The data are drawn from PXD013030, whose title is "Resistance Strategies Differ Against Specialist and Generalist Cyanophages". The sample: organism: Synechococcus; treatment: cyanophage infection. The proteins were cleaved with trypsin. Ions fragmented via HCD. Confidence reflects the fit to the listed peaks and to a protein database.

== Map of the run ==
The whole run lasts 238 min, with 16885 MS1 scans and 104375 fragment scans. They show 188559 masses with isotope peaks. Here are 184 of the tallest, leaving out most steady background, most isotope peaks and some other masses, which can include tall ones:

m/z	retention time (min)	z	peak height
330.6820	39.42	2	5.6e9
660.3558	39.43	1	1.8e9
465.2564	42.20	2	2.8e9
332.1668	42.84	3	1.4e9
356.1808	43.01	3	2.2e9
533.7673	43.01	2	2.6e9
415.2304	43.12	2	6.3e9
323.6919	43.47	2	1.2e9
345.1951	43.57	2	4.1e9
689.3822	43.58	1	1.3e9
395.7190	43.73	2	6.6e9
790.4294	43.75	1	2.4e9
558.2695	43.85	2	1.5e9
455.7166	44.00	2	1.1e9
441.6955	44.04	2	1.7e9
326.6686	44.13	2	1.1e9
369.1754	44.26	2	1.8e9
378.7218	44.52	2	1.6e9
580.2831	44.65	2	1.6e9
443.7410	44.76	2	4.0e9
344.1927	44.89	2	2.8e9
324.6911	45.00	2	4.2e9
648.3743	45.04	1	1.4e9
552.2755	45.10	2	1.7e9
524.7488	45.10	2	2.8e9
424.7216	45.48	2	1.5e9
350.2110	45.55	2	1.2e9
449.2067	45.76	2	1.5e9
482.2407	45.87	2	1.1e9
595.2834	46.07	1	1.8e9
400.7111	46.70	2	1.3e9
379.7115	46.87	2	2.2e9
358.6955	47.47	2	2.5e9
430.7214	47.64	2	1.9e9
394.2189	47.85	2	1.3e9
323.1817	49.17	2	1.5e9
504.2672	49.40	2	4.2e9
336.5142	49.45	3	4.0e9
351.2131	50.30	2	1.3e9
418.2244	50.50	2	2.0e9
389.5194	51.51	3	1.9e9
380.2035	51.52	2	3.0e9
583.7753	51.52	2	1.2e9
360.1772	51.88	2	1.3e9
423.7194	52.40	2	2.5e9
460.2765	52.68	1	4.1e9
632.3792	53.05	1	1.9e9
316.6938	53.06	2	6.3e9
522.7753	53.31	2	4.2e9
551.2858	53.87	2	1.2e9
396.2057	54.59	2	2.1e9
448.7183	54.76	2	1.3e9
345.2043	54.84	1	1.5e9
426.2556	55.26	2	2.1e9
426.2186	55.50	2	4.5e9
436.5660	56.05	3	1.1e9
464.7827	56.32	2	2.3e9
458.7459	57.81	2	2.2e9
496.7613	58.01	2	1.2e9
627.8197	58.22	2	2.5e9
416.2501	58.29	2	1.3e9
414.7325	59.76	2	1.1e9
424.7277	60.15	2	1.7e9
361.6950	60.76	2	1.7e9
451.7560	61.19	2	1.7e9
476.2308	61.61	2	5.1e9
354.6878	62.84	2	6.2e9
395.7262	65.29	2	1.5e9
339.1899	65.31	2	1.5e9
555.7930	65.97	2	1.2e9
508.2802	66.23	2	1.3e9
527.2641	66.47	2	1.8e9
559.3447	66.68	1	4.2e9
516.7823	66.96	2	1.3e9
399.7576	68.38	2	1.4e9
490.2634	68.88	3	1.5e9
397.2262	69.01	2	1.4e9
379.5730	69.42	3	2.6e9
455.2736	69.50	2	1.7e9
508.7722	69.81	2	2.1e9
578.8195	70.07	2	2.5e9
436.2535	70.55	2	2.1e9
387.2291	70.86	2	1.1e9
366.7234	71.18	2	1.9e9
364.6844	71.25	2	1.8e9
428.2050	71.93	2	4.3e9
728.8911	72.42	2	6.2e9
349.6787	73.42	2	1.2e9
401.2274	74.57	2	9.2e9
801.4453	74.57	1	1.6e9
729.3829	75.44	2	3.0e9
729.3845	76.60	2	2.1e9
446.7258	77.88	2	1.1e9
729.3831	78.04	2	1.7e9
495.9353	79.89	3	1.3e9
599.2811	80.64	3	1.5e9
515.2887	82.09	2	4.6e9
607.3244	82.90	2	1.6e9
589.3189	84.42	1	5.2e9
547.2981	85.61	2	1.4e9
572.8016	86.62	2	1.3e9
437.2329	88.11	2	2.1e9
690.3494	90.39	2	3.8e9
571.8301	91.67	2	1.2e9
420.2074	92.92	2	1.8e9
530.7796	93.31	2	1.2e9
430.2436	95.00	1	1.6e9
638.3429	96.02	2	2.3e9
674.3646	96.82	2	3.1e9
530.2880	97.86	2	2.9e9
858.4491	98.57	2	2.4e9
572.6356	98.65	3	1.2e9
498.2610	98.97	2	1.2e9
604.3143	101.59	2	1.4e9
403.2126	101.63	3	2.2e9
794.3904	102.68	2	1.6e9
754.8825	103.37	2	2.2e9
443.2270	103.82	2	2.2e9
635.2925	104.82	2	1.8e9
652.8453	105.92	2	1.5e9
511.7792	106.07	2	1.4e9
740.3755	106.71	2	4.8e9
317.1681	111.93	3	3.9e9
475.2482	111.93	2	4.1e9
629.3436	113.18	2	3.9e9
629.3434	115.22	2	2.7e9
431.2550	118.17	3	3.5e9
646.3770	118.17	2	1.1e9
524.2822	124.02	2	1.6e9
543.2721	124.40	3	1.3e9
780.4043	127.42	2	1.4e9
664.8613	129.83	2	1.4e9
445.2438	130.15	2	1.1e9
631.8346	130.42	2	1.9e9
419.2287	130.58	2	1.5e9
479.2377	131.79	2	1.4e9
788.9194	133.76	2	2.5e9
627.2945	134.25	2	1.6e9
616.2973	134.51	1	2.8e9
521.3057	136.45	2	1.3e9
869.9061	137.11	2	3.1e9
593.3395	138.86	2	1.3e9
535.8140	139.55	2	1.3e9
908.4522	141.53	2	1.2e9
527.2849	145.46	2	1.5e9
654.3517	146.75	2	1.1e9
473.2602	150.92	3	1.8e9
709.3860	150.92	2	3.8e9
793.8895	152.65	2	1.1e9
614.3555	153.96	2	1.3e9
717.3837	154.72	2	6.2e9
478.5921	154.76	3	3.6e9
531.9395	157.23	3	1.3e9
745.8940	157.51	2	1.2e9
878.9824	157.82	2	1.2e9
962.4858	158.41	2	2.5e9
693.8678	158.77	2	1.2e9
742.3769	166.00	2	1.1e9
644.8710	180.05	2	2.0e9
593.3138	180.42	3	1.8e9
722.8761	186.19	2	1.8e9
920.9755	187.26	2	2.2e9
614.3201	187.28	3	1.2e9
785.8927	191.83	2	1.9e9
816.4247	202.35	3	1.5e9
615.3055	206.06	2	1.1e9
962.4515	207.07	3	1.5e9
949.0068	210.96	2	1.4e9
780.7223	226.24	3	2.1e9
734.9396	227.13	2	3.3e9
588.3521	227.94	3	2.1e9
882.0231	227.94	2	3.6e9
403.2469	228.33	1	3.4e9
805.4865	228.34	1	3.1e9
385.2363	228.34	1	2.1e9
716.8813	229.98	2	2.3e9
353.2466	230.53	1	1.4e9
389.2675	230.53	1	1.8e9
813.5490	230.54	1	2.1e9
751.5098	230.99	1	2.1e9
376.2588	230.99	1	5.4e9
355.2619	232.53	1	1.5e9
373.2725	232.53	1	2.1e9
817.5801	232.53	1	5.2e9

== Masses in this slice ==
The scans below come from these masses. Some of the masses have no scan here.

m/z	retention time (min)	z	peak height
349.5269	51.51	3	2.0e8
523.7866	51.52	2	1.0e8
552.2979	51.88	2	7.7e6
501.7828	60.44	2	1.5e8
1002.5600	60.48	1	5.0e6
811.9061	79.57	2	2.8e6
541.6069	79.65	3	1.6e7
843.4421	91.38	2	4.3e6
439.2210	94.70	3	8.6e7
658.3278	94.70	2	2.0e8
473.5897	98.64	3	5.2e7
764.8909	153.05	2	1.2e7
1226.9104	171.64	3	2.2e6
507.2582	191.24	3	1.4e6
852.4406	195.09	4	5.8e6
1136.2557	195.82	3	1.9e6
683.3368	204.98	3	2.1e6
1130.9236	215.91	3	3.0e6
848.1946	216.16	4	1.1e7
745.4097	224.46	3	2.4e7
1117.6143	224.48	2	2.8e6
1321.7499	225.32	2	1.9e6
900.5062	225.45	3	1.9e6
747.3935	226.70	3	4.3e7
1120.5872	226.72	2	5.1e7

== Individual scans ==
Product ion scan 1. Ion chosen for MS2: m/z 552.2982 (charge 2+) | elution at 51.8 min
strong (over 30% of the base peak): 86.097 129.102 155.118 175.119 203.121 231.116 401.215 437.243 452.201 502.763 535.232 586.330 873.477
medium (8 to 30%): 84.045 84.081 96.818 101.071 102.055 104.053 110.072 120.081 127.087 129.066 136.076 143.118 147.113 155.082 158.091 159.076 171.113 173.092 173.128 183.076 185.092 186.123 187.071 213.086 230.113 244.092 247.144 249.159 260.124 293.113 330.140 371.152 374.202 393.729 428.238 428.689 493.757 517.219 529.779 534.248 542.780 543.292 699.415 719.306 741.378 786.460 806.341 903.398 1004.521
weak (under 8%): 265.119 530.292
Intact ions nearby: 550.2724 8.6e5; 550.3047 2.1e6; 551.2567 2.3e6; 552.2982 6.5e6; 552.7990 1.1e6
First choice: VMSSLK(cam)PER 0.90
Matched peaks: 175.119 [y1] | 401.215 [y3] | 586.330 [y4] | 699.415 [y5] | 393.729 [y6^2] | 873.477 [y7] | 437.243 [y7^2] | 1004.521 [y8] | 502.763 [y8^2] | 231.116 [b2] | 158.091 [y1-NH3] | 428.238 [y7-H2O^2] | 493.757 [y8-H2O^2] | 203.121 [a2] | 543.292 [parent-H2O^2] | 84.045 [Imm-E-H2O] | 86.097 [Imm-L/I] | 102.055 [Imm-E] | 104.053 [Imm-M]

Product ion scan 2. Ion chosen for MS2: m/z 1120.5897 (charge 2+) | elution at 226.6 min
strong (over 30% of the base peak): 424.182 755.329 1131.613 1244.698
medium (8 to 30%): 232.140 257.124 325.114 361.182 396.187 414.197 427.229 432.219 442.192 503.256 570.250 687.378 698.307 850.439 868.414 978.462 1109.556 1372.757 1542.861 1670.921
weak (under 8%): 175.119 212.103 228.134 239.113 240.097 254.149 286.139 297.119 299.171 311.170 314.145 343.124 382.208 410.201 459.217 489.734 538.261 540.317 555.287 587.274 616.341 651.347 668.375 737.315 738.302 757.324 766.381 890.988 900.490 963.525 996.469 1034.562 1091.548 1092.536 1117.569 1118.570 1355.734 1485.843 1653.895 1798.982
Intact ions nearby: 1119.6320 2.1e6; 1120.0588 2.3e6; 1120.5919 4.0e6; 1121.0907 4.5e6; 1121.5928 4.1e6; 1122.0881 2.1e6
First choice: (pyro)-QGSSVQQGLQLPAIYALAAEGR 0.99
Matched peaks: 175.119 [y1] | 232.140 [y2] | 361.182 [y3] | 432.219 [y4] | 503.256 [y5] | 616.341 [y6] | 687.378 [y7] | 850.439 [y8] | 963.525 [y9] | 1034.562 [y10] | 1131.613 [y11] | 1244.698 [y12] | 1372.757 [y13] | 1485.843 [y14] | 1542.861 [y15] | 1670.921 [y16] | 1798.982 [y17] | 343.124 [b4] | 442.192 [b5] | 570.250 [b6] | 698.307 [b7] | 755.329 [b8] | 868.414 [b9] | 996.469 [b10] | 1109.556 [b11] | 1355.734 [y13-NH3] | 1653.895 [y16-NH3] | 890.988 [y17-H2O^2] | 325.114 [b4-H2O] | 424.182 [b5-H2O] | 737.315 [b8-H2O] | 738.302 [b8-NH3] | 978.462 [b10-H2O] | 1091.548 [b11-H2O] | 1092.536 [b11-NH3] | 414.197 [a5] | 228.134 [internal VQ] | 257.124 [internal QQ] | 299.171 [internal QGL] | 314.145 [internal QQG] | 427.229 [internal QQGL]

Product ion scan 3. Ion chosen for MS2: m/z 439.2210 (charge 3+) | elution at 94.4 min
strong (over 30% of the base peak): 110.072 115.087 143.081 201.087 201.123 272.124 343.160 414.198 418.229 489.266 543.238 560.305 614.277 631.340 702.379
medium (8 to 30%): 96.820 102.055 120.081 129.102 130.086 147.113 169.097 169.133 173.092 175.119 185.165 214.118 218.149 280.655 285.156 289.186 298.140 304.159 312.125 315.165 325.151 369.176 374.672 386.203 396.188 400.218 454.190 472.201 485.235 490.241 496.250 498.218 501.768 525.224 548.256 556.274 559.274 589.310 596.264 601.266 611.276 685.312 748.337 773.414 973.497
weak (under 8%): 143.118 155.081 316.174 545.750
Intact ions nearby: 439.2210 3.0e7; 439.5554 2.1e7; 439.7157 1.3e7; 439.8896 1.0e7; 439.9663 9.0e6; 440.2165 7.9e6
First choice: AAAEAEAAAAAEAAK 0.99
Matched peaks: 147.113 [y1] | 218.149 [y2] | 289.186 [y3] | 418.229 [y4] | 489.266 [y5] | 560.305 [y6] | 280.655 [y6^2] | 631.340 [y7] | 316.174 [y7^2] | 702.379 [y8] | 773.414 [y9] | 973.497 [y11] | 143.081 [b2] | 214.118 [b3] | 343.160 [b4] | 414.198 [b5] | 543.238 [b6] | 614.277 [b7] | 685.312 [b8] | 129.102 [y1-H2O] | 130.086 [y1-NH3] | 201.123 [y2-NH3] | 400.218 [y4-H2O] | 325.151 [b4-H2O] | 396.188 [b5-H2O] | 525.224 [b6-H2O] | 596.264 [b7-H2O] | 115.087 [a2] | 315.165 [a4] | 386.203 [a5] | 173.092 [internal AE-CO] | 201.087 [internal AE] | 272.124 [internal AAE] | 285.156 [internal AAAA] | 102.055 [Imm-E]

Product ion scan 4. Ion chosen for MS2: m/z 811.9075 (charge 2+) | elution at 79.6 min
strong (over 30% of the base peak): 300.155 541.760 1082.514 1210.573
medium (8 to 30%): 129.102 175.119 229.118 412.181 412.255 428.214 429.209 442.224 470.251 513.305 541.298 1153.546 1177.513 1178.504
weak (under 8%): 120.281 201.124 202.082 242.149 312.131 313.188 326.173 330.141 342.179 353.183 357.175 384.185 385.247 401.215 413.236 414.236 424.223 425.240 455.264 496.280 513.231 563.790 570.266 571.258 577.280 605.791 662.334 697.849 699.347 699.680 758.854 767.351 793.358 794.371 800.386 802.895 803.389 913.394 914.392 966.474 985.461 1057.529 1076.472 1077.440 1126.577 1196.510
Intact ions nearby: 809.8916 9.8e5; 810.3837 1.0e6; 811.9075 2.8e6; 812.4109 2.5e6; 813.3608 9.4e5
First choice: VEALGAPGQC(cam)GIGHTR 0.99
Matched peaks: 175.119 [y1] | 470.251 [y4] | 800.386 [y7] | 985.461 [y9] | 1082.514 [y10] | 541.760 [y10^2] | 577.280 [y11^2] | 605.791 [y12^2] | 662.334 [y13^2] | 697.849 [y14^2] | 229.118 [b2] | 300.155 [b3] | 413.236 [b4] | 541.298 [b6] | 201.124 [a2] | 385.247 [a4] | 513.305 [a6] | 802.895 [parent-H2O^2] | 803.389 [parent-NH3^2] | 242.149 [internal ALG] | 313.188 [internal ALGA]

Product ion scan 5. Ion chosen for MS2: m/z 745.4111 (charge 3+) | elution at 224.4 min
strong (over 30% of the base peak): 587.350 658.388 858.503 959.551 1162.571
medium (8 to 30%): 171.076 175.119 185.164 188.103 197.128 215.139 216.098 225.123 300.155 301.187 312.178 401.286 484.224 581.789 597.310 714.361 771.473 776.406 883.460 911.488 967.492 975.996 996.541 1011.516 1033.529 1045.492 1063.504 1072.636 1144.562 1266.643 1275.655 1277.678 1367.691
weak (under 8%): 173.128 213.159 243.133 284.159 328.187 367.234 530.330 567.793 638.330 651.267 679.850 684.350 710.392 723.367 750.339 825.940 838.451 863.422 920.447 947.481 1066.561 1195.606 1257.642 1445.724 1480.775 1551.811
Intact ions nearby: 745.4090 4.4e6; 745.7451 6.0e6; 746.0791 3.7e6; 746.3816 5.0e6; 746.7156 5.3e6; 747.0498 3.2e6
First choice: ELGLGPTHEEVITSLAGELLR 0.90
Matched peaks: 175.119 [y1] | 401.286 [y3] | 530.330 [y4] | 587.350 [y5] | 658.388 [y6] | 771.473 [y7] | 858.503 [y8] | 959.551 [y9] | 1072.636 [y10] | 911.488 [y17^2] | 996.541 [y19^2] | 243.133 [b2] | 300.155 [b3] | 1063.504 [b10] | 1162.571 [b11] | 581.789 [b11^2] | 1275.655 [b12] | 638.330 [b12^2] | 825.940 [y15-NH3^2] | 225.123 [b2-H2O] | 1045.492 [b10-H2O] | 1144.562 [b11-H2O] | 1257.642 [b12-H2O] | 679.850 [b13-H2O^2] | 1445.724 [b14-H2O] | 723.367 [b14-H2O^2] | 215.139 [a2] | 185.164 [internal VI-CO] | 213.159 [internal VI]

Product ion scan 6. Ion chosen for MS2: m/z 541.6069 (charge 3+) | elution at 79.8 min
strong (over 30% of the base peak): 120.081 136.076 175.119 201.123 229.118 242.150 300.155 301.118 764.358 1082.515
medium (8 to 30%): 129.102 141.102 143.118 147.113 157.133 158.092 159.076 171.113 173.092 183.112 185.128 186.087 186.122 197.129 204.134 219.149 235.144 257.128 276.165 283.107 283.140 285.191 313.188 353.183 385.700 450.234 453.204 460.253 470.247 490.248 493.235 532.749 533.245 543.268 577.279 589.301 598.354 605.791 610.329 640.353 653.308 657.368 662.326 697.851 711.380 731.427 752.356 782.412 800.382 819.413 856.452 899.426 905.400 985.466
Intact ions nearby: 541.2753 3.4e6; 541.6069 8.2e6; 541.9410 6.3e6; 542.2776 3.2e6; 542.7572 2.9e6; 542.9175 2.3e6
Same neutral mass as scan 4, at another charge and at about the same time. The peaks in common include that scan's y4, y7, y9, y10, y11^2, y12^2, y13^2 and y14^2.
First choice: VEALGAPGQC(cam)GIGHTR 0.99
Matched peaks: 175.119 [y1] | 276.165 [y2] | 470.247 [y4] | 640.353 [y6] | 800.382 [y7] | 985.466 [y9] | 493.235 [y9^2] | 1082.515 [y10] | 577.279 [y11^2] | 605.791 [y12^2] | 662.326 [y13^2] | 697.851 [y14^2] | 229.118 [b2] | 300.155 [b3] | 158.092 [y1-NH3] | 533.245 [y10-NH3^2] | 201.123 [a2] | 143.118 [internal LG-CO] | 157.133 [internal AL-CO] | 171.113 [internal LG] | 185.128 [internal AL] | 186.087 [internal GQ] | 242.150 [internal ALG] | 283.140 [internal PGQ] | 313.188 [internal ALGA]

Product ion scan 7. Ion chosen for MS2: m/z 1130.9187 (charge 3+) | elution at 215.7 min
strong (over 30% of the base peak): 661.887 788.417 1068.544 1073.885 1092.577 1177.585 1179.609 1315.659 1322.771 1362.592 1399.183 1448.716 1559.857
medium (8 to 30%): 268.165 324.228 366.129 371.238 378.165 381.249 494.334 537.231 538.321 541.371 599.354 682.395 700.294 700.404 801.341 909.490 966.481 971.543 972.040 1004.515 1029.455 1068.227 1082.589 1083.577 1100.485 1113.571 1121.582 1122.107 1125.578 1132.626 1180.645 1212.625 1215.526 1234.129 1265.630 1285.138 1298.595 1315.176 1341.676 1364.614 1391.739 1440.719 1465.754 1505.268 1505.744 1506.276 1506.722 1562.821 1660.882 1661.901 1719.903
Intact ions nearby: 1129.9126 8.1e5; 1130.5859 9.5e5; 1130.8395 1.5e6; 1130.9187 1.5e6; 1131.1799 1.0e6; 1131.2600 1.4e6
First choice: GIPLIVDNTLGAC(cam)GALMRPIDHGADVVVESATK at M+1 0.90
Matched peaks: 1212.625 [y12] | 1440.719 [y14] | 1177.585 [y23^2] | 1234.129 [y24^2] | 1341.676 [y26^2] | 1399.183 [y27^2] | 1448.716 [y28^2] | 1505.268 [y29^2] | 1073.885 [y31^3] | 268.165 [b3] | 381.249 [b4] | 494.334 [b5] | 324.228 [internal IPL] | 538.321 [internal PLIVD]

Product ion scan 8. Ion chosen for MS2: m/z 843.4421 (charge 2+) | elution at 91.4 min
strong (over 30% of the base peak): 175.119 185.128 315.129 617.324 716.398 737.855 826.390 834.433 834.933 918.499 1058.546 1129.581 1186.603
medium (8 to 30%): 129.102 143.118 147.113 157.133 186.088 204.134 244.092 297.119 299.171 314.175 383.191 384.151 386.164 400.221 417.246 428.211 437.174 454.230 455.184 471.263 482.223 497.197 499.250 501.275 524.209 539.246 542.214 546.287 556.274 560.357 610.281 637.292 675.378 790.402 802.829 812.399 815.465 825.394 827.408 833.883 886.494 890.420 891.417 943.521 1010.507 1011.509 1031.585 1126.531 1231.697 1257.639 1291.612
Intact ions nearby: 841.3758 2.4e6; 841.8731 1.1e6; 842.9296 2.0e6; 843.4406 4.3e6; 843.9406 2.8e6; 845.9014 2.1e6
First choice: (pyro)-QGQSASLIKDDGSIKR 0.99
Matched peaks: 175.119 [y1] | 675.378 [y6] | 790.402 [y7] | 918.499 [y8] | 1031.585 [y9] | 1231.697 [y11] | 297.119 [b3] | 384.151 [b4] | 455.184 [b5] | 542.214 [b6] | 1011.509 [b10] | 1126.531 [b11] | 437.174 [b5-H2O] | 524.209 [b6-H2O] | 637.292 [b7-H2O] | 834.433 [parent-H2O^2] | 834.933 [parent-NH3^2]

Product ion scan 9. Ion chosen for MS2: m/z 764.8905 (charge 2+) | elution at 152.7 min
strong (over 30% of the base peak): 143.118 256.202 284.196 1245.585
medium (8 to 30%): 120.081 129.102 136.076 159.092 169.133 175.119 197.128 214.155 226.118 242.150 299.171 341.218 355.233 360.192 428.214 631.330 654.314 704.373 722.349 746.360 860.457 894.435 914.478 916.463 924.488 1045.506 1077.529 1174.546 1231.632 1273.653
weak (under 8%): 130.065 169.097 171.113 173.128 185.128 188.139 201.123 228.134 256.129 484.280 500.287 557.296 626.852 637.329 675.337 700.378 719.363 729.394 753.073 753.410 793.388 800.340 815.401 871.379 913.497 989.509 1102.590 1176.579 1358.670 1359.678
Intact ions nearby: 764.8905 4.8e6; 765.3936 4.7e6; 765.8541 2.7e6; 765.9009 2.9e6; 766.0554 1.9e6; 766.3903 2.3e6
First choice: (cam)-LLAEEGLDQAWAR 0.85; alternatively something else 0.15
Matched peaks: 175.119 [y1] | 631.330 [y5] | 746.360 [y6] | 916.463 [y8] | 1045.506 [y9] | 1174.546 [y10] | 1245.585 [y11] | 1358.670 [y12] | 171.113 [b1] | 284.196 [b2] | 355.233 [b3] | 484.280 [b4] | 143.118 [a1] | 256.202 [a2] | 185.128 [internal LA] | 428.214 [internal LDQA] | 159.092 [Imm-W] | 1359.678 [y12 isotope]

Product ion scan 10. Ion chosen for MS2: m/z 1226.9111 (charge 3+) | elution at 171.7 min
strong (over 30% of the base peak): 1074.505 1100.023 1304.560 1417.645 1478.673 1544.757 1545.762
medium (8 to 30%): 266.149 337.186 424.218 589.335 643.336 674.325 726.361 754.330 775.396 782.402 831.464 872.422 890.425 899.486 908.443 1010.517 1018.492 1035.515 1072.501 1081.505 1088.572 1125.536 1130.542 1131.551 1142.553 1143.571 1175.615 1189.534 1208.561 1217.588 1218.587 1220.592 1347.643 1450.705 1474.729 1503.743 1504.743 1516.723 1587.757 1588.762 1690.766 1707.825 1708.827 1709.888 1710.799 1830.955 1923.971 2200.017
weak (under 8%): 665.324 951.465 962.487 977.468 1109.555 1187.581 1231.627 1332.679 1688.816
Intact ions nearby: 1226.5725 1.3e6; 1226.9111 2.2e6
First choice: MQNLRPDYTVEMPPAASSTAVLDDPSDADLEATR at M+2 0.99
Matched peaks: 589.335 [y5] | 775.396 [y7] | 890.425 [y8] | 977.468 [y9] | 1074.505 [y10] | 1189.534 [y11] | 1304.560 [y12] | 1417.645 [y13] | 1516.723 [y14] | 1587.757 [y15] | 1688.816 [y16] | 1100.023 [y22^2] | 643.336 [b5] | 1018.492 [b8] | 1218.587 [b10] | 1347.643 [b11] | 674.325 [b11^2] | 1478.673 [b12] | 872.422 [b15^2] | 951.465 [b17^2] | 1130.542 [b21^2] | 665.324 [b11-H2O^2] | 1072.501 [b20-NH3^2] | 266.149 [internal PPA] | 337.186 [internal PPAA] | 424.218 [internal PPAAS] | 1588.762 [y15 isotope]

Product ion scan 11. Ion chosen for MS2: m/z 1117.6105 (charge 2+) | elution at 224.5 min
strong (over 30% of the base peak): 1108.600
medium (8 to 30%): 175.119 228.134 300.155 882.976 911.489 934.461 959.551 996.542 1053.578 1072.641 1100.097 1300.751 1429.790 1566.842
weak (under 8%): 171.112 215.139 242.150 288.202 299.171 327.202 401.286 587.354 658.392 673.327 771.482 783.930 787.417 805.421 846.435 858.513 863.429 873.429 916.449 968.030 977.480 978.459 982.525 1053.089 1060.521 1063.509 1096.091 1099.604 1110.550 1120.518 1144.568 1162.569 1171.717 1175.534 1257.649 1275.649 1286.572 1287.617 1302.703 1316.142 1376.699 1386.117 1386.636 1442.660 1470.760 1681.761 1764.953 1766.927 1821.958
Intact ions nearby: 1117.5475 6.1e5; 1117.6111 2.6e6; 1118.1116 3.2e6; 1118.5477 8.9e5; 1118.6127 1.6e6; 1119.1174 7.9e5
The same neutral mass as scan 5, at another charge and at about the same time. Shared peaks include scan 5's y5, y6, y7, y8, y9, y10, y17^2 and y19^2.
First choice: ELGLGPTHEEVITSLAGELLR 0.90
Matched peaks: 175.119 [y1] | 288.202 [y2] | 401.286 [y3] | 587.354 [y5] | 658.392 [y6] | 771.482 [y7] | 858.513 [y8] | 959.551 [y9] | 1072.641 [y10] | 1171.717 [y11] | 1300.751 [y12] | 1429.790 [y13] | 1566.842 [y14] | 783.930 [y14^2] | 1764.953 [y16] | 882.976 [y16^2] | 1821.958 [y17] | 911.489 [y17^2] | 968.030 [y18^2] | 996.542 [y19^2] | 1053.089 [y20^2] | 300.155 [b3] | 805.421 [b8] | 934.461 [b9] | 1063.509 [b10] | 1162.569 [b11] | 1275.649 [b12] | 1376.699 [b13] | 787.417 [b8-H2O] | 916.449 [b9-H2O] | 1144.568 [b11-H2O] | 1257.649 [b12-H2O] | 215.139 [a2] | 1108.600 [parent-H2O^2] | 171.112 [internal LG] | 228.134 [internal GLG] | 242.150 [internal LAG]

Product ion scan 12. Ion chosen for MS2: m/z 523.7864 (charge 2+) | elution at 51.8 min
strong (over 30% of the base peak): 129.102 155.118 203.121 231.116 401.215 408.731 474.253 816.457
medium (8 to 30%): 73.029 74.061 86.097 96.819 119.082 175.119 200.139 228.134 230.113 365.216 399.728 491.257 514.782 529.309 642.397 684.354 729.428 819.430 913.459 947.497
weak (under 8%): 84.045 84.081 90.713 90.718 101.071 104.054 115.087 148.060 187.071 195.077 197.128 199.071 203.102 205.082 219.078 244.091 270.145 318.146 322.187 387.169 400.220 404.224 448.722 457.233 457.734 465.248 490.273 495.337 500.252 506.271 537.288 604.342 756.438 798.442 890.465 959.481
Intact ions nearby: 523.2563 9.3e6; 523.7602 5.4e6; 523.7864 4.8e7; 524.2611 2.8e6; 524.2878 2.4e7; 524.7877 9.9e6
Against scan 1, the neutral mass is about 57.02 Da lighter. The peaks in common include scan 1's b2, y1 and y3. Shifted by that mass, divided by the ion's charge: that scan's y4 to 529.309, y5 to 642.397, y6^2 to 365.216, y7 to 816.457, y7^2 to 408.731.
First choice: VMSSLKPER 0.99
Matched peaks: 175.119 [y1] | 401.215 [y3] | 529.309 [y4] | 642.397 [y5] | 729.428 [y6] | 365.216 [y6^2] | 816.457 [y7] | 408.731 [y7^2] | 947.497 [y8] | 474.253 [y8^2] | 231.116 [b2] | 318.146 [b3] | 798.442 [y7-H2O] | 399.728 [y7-H2O^2] | 400.220 [y7-NH3^2] | 465.248 [y8-H2O^2] | 387.169 [b4-H2O] | 500.252 [b5-H2O] | 203.121 [a2] | 514.782 [parent-H2O^2] | 219.078 [internal MS] | 84.045 [Imm-E-H2O] | 84.081 [Imm-K-NH3] | 86.097 [Imm-L/I] | 104.054 [Imm-M]

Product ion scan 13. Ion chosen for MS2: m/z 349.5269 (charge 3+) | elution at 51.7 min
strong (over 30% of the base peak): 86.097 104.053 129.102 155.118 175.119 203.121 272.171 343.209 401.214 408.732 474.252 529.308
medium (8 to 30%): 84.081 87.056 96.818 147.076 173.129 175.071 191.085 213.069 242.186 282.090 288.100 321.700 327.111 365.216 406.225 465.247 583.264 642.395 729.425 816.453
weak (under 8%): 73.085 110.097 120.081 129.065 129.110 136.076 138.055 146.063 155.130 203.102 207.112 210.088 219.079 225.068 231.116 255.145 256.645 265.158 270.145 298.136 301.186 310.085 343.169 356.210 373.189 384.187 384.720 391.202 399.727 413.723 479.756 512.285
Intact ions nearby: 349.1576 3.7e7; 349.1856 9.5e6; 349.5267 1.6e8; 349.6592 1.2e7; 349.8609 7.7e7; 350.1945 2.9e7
The same neutral mass as scan 12, at another charge and at about the same time. Shared peaks include scan 12's y3, y4, y5, y6, y6^2, y7, y7^2 and y8^2.
First choice: VMSSLKPER 0.99
Matched peaks: 175.119 [y1] | 401.214 [y3] | 529.308 [y4] | 265.158 [y4^2] | 642.395 [y5] | 321.700 [y5^2] | 729.425 [y6] | 365.216 [y6^2] | 816.453 [y7] | 408.732 [y7^2] | 474.252 [y8^2] | 231.116 [b2] | 384.187 [y3-NH3] | 512.285 [y4-NH3] | 256.645 [y4-NH3^2] | 356.210 [y6-H2O^2] | 399.727 [y7-H2O^2] | 465.247 [y8-H2O^2] | 203.121 [a2] | 147.076 [internal SS-CO] | 175.071 [internal SS] | 191.085 [internal MS-CO] | 219.079 [internal MS] | 242.186 [internal LK] | 84.081 [Imm-K-NH3] | 86.097 [Imm-L/I] | 104.053 [Imm-M]

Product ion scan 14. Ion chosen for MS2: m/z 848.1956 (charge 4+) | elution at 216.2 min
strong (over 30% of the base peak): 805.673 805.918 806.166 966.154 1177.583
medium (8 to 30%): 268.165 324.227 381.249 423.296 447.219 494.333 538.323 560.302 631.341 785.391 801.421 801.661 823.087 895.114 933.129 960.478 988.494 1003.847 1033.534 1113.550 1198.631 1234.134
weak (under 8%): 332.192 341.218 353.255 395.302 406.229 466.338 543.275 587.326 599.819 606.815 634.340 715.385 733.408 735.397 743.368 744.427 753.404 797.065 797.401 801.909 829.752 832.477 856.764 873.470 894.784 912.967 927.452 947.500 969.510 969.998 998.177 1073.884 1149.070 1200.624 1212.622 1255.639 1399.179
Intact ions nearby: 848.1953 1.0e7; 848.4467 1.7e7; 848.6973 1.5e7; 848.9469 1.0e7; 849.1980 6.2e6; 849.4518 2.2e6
First choice: GIPLIVDNTLGAC(cam)GALMRPIDHGADVVVESATK 0.99
Matched peaks: 406.229 [y4] | 634.340 [y6] | 733.408 [y7] | 832.477 [y8] | 947.500 [y9] | 1212.622 [y12] | 606.815 [y12^2] | 912.967 [y17^2] | 969.510 [y18^2] | 1033.534 [y20^2] | 1113.550 [y21^2] | 1149.070 [y22^2] | 1177.583 [y23^2] | 785.391 [y23^3] | 1234.134 [y24^2] | 823.087 [y24^3] | 856.764 [y25^3] | 894.784 [y26^3] | 1399.179 [y27^2] | 933.129 [y27^3] | 966.154 [y28^3] | 1003.847 [y29^3] | 1073.884 [y31^3] | 805.673 [y31^4] | 268.165 [b3] | 381.249 [b4] | 494.333 [b5] | 353.255 [a4] | 466.338 [a5] | 324.227 [internal IPL] | 423.296 [internal PLIV] | 538.323 [internal PLIVD] | 805.918 [y31^4 isotope] | 806.166 [y31^4 2nd isotope] | 895.114 [y26^3 isotope]

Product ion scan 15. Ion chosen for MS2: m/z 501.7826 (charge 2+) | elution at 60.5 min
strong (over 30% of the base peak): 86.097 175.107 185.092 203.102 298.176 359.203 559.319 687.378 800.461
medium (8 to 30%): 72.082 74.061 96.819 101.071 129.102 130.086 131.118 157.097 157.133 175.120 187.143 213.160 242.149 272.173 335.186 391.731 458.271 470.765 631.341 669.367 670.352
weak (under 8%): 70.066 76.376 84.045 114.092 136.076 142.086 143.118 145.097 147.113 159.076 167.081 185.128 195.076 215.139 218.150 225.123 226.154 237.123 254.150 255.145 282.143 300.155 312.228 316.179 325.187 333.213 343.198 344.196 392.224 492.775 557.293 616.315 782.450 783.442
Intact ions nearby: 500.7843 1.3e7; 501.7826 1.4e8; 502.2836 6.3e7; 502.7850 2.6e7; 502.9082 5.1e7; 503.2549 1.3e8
First choice: TTLQTVSPR 0.99
Matched peaks: 175.120 [y1] | 272.173 [y2] | 359.203 [y3] | 458.271 [y4] | 559.319 [y5] | 687.378 [y6] | 344.196 [y6^2] | 800.461 [y7] | 203.102 [b2] | 255.145 [y2-NH3] | 669.367 [y6-H2O] | 670.352 [y6-NH3] | 335.186 [y6-H2O^2] | 782.450 [y7-H2O] | 783.442 [y7-NH3] | 391.731 [y7-H2O^2] | 392.224 [y7-NH3^2] | 185.092 [b2-H2O] | 298.176 [b3-H2O] | 74.061 [a1] | 175.107 [a2] | 492.775 [parent-H2O^2] | 187.143 [internal TL-CO] | 215.139 [internal TL] | 242.149 [internal LQ] | 325.187 [internal TLQ-H2O] | 343.198 [internal TLQ] | 70.066 [Imm-P] | 72.082 [Imm-V] | 84.045 [Imm-Q-NH3] | 86.097 [Imm-L/I] | 101.071 [Imm-Q]

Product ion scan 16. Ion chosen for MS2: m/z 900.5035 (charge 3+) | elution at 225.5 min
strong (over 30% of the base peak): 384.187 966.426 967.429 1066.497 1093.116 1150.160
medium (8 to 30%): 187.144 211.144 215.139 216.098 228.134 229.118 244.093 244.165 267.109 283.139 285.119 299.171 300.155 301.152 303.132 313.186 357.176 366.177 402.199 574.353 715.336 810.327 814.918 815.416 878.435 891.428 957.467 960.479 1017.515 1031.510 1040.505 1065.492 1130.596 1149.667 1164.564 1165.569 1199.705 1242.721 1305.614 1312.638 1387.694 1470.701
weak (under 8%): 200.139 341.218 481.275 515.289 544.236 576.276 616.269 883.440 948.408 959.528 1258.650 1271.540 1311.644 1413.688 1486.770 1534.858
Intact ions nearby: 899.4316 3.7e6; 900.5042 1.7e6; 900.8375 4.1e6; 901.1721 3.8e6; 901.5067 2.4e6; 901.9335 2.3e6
First choice: (cam)-GTSVLPGINVGIGKDDTLFALTAGVVK 0.35; alternatively something else 0.65
Matched peaks: 574.353 [y6] | 1534.858 [y15] | 959.528 [y19^2] | 1093.116 [y22^2] | 1149.667 [y23^2] | 1242.721 [y25^2] | 216.098 [b2] | 303.132 [b3] | 402.199 [b4] | 515.289 [b5] | 285.119 [b3-H2O] | 384.187 [b4-H2O] | 228.134 [internal GIG] | 301.152 [internal GKD] | 481.275 [internal PGINV] | 1150.160 [y23^2 isotope]

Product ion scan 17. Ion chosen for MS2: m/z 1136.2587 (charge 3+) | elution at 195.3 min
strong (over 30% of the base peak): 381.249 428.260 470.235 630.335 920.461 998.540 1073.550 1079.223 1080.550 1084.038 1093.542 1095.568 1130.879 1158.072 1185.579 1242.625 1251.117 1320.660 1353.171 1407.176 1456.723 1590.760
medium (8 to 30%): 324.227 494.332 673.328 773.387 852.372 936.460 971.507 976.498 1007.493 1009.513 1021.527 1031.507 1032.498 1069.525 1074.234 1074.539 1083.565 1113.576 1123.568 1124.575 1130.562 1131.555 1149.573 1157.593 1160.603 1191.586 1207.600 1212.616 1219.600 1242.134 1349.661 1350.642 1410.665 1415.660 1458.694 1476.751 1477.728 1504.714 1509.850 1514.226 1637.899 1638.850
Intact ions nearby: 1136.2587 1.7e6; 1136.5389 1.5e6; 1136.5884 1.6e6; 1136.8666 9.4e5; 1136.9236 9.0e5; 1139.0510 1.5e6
First choice: GIPLIVDNTLGAC(cam)GALM(ox)RPIDHGADVVVESATK at M+1 0.55; alternatively something else 0.45
Matched peaks: 1212.616 [y12] | 1185.579 [y23^2] | 1242.134 [y24^2] | 1349.661 [y26^2] | 1407.176 [y27^2] | 1456.723 [y28^2] | 1079.223 [y31^3] | 381.249 [b4] | 494.332 [b5] | 1157.593 [b22-NH3^2] | 1242.625 [y24^2 isotope]

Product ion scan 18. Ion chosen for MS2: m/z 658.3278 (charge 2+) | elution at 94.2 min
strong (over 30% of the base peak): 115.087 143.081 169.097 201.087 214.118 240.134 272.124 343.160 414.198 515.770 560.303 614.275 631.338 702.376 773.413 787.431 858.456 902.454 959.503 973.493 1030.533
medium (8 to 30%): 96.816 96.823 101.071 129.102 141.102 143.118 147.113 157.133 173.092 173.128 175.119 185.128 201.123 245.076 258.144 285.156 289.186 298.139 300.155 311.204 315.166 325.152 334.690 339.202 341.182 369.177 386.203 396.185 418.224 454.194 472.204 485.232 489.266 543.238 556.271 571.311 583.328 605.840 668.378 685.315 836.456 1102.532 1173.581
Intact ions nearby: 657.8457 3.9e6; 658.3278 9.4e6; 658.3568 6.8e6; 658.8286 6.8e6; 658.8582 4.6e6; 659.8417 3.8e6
The same neutral mass as scan 3, in a different charge state and at about the same time. Recurring here: that scan's y3, y4, y5, y6, y7, y8, y9 and y11.
First choice: AAAEAEAAAAAEAAK 0.99
Matched peaks: 147.113 [y1] | 289.186 [y3] | 418.224 [y4] | 489.266 [y5] | 560.303 [y6] | 631.338 [y7] | 702.376 [y8] | 773.413 [y9] | 902.454 [y10] | 973.493 [y11] | 1102.532 [y12] | 1173.581 [y13] | 143.081 [b2] | 214.118 [b3] | 343.160 [b4] | 414.198 [b5] | 543.238 [b6] | 614.275 [b7] | 685.315 [b8] | 129.102 [y1-H2O] | 201.123 [y2-NH3] | 325.152 [b4-H2O] | 396.185 [b5-H2O] | 115.087 [a2] | 315.166 [a4] | 386.203 [a5] | 173.092 [internal AE-CO] | 201.087 [internal AE] | 272.124 [internal AAE] | 285.156 [internal AAAA]

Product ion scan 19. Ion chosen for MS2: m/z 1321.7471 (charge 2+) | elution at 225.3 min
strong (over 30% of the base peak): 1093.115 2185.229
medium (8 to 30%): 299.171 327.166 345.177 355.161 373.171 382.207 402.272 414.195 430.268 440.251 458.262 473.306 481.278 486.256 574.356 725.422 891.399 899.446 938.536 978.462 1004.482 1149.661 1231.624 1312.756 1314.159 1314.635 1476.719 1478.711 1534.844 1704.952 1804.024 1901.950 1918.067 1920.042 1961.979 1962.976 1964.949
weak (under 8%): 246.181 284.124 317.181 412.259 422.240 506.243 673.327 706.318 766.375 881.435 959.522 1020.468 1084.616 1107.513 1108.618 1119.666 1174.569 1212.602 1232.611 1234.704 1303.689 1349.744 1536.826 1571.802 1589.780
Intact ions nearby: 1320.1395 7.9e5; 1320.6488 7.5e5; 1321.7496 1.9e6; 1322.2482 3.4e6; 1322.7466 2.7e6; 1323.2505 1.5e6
First choice: GTSVLPGINVGIGKDDTLFALTAGVVK 0.99
Matched peaks: 246.181 [y2] | 402.272 [y4] | 473.306 [y5] | 574.356 [y6] | 1119.666 [y11] | 1234.704 [y12] | 1349.744 [y13] | 1534.844 [y15] | 1704.952 [y17] | 1804.024 [y18] | 1918.067 [y19] | 959.522 [y19^2] | 2185.229 [y22] | 1093.115 [y22^2] | 1149.661 [y23^2] | 345.177 [b4] | 458.262 [b5] | 725.422 [b8] | 938.536 [b10] | 1084.616 [y22-NH3^2] | 327.166 [b4-H2O] | 440.251 [b5-H2O] | 317.181 [a4] | 430.268 [a5] | 382.207 [internal PGIN] | 481.278 [internal PGINV]

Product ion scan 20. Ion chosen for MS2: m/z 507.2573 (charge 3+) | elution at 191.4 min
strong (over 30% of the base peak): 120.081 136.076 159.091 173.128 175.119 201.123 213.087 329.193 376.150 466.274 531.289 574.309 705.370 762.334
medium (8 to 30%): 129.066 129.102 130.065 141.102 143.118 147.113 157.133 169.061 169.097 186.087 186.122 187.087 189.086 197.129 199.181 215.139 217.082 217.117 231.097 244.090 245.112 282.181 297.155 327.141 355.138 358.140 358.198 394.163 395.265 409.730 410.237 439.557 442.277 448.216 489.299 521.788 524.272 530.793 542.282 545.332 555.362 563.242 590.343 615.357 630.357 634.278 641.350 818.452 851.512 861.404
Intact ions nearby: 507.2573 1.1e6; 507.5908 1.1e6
First choice: EGWSELLDTWKR 0.99
Matched peaks: 175.119 [y1] | 489.299 [y3] | 590.343 [y4] | 705.370 [y5] | 818.452 [y6] | 409.730 [y6^2] | 466.274 [y7^2] | 530.793 [y8^2] | 574.309 [y9^2] | 521.788 [y8-H2O^2] | 169.061 [b2-H2O] | 355.138 [b3-H2O] | 159.091 [Imm-W]

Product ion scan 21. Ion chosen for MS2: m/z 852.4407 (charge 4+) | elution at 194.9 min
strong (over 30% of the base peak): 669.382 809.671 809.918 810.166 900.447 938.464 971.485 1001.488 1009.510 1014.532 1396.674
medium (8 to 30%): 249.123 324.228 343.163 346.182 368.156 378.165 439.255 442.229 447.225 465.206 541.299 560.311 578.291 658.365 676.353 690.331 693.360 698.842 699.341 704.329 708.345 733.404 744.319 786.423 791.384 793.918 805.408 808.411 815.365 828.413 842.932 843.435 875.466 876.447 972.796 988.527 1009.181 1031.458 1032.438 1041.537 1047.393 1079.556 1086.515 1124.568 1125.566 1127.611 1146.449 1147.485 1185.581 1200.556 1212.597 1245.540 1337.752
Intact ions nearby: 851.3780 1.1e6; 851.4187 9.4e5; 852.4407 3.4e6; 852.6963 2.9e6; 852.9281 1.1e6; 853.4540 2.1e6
First choice: unassigned

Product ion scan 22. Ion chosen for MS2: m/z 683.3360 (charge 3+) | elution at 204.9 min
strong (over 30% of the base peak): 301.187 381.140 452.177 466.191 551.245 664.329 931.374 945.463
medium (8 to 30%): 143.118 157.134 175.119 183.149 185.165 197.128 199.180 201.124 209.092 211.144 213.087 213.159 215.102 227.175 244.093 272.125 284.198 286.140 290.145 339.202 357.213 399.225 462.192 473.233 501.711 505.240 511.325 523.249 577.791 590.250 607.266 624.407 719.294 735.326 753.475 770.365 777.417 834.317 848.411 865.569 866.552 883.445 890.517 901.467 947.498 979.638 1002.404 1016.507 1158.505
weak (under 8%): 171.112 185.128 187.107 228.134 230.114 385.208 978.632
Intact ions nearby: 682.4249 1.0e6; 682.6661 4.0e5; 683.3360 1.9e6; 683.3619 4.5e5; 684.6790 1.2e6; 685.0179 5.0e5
First choice: (pyro)-QPGDAVLLLGVAPDEQGDDR 0.99
Matched peaks: 175.119 [y1] | 290.145 [y2] | 462.192 [y4] | 590.250 [y5] | 719.294 [y6] | 834.317 [y7] | 931.374 [y8] | 466.191 [y8^2] | 1002.404 [y9] | 501.711 [y9^2] | 1158.505 [y11] | 209.092 [b2] | 381.140 [b4] | 452.177 [b5] | 551.245 [b6] | 664.329 [b7] | 777.417 [b8] | 523.249 [a6] | 143.118 [internal AV-CO] | 171.112 [internal AV] | 185.165 [internal VL-CO] | 199.180 [internal LL-CO] | 213.087 [internal PD] | 213.159 [internal VL] | 227.175 [internal LL] | 228.134 [internal GVA] | 244.093 [internal GDA] | 284.198 [internal AVL] | 286.140 [internal DAV] | 399.225 [internal DAVL]

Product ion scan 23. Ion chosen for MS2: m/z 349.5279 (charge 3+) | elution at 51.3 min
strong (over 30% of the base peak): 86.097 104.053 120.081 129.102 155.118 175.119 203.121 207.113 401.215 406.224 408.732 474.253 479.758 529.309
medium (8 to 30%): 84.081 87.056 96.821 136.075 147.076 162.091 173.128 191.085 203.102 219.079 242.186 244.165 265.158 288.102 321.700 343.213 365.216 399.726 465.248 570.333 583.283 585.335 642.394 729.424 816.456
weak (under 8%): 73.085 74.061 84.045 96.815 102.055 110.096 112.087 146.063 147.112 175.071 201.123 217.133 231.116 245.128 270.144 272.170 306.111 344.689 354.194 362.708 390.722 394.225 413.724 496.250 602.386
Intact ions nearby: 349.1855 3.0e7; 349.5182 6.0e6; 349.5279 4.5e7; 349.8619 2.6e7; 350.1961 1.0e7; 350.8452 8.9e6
The same precursor as scan 13 and at about the same time. Shared peaks include scan 13's y4^2, y5, y5^2, y6, y6^2, y7, y7^2 and y8^2.
First choice: VMSSLKPER 0.99
Matched peaks: 175.119 [y1] | 401.215 [y3] | 529.309 [y4] | 265.158 [y4^2] | 642.394 [y5] | 321.700 [y5^2] | 729.424 [y6] | 365.216 [y6^2] | 816.456 [y7] | 408.732 [y7^2] | 474.253 [y8^2] | 231.116 [b2] | 399.726 [y7-H2O^2] | 465.248 [y8-H2O^2] | 203.121 [a2] | 147.076 [internal SS-CO] | 173.128 [internal SL-CO] | 175.071 [internal SS] | 191.085 [internal MS-CO] | 201.123 [internal SL] | 219.079 [internal MS] | 242.186 [internal LK] | 288.102 [internal MSS-H2O] | 306.111 [internal MSS] | 84.045 [Imm-E-H2O] | 84.081 [Imm-K-NH3] | 86.097 [Imm-L/I] | 102.055 [Imm-E] | 104.053 [Imm-M] | 112.087 [Imm-R-NH3]

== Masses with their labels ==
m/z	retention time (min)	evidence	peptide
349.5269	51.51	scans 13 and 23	VMSSLKPER
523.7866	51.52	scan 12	VMSSLKPER
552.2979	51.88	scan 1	VMSSLK(cam)PER
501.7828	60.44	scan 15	TTLQTVSPR
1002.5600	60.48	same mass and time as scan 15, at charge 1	TTLQTVSPR
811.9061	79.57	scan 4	VEALGAPGQC(cam)GIGHTR
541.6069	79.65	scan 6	VEALGAPGQC(cam)GIGHTR
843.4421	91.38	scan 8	(pyro)-QGQSASLIKDDGSIKR
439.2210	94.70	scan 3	AAAEAEAAAAAEAAK
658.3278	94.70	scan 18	AAAEAEAAAAAEAAK
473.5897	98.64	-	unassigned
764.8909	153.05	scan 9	(cam)-LLAEEGLDQAWAR
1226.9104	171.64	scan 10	MQNLRPDYTVEMPPAASSTAVLDDPSDADLEATR at M+2
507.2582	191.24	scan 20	EGWSELLDTWKR
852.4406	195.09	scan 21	unassigned
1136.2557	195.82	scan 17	GIPLIVDNTLGAC(cam)GALM(ox)RPIDHGADVVVESATK at M+1 (uncertain)
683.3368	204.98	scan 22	(pyro)-QPGDAVLLLGVAPDEQGDDR
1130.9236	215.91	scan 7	GIPLIVDNTLGAC(cam)GALMRPIDHGADVVVESATK at M+1
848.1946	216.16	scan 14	GIPLIVDNTLGAC(cam)GALMRPIDHGADVVVESATK
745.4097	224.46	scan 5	ELGLGPTHEEVITSLAGELLR
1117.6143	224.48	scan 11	ELGLGPTHEEVITSLAGELLR
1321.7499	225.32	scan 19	GTSVLPGINVGIGKDDTLFALTAGVVK
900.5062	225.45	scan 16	(cam)-GTSVLPGINVGIGKDDTLFALTAGVVK (only a guess)
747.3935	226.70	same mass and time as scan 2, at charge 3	(pyro)-QGSSVQQGLQLPAIYALAAEGR
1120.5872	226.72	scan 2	(pyro)-QGSSVQQGLQLPAIYALAAEGR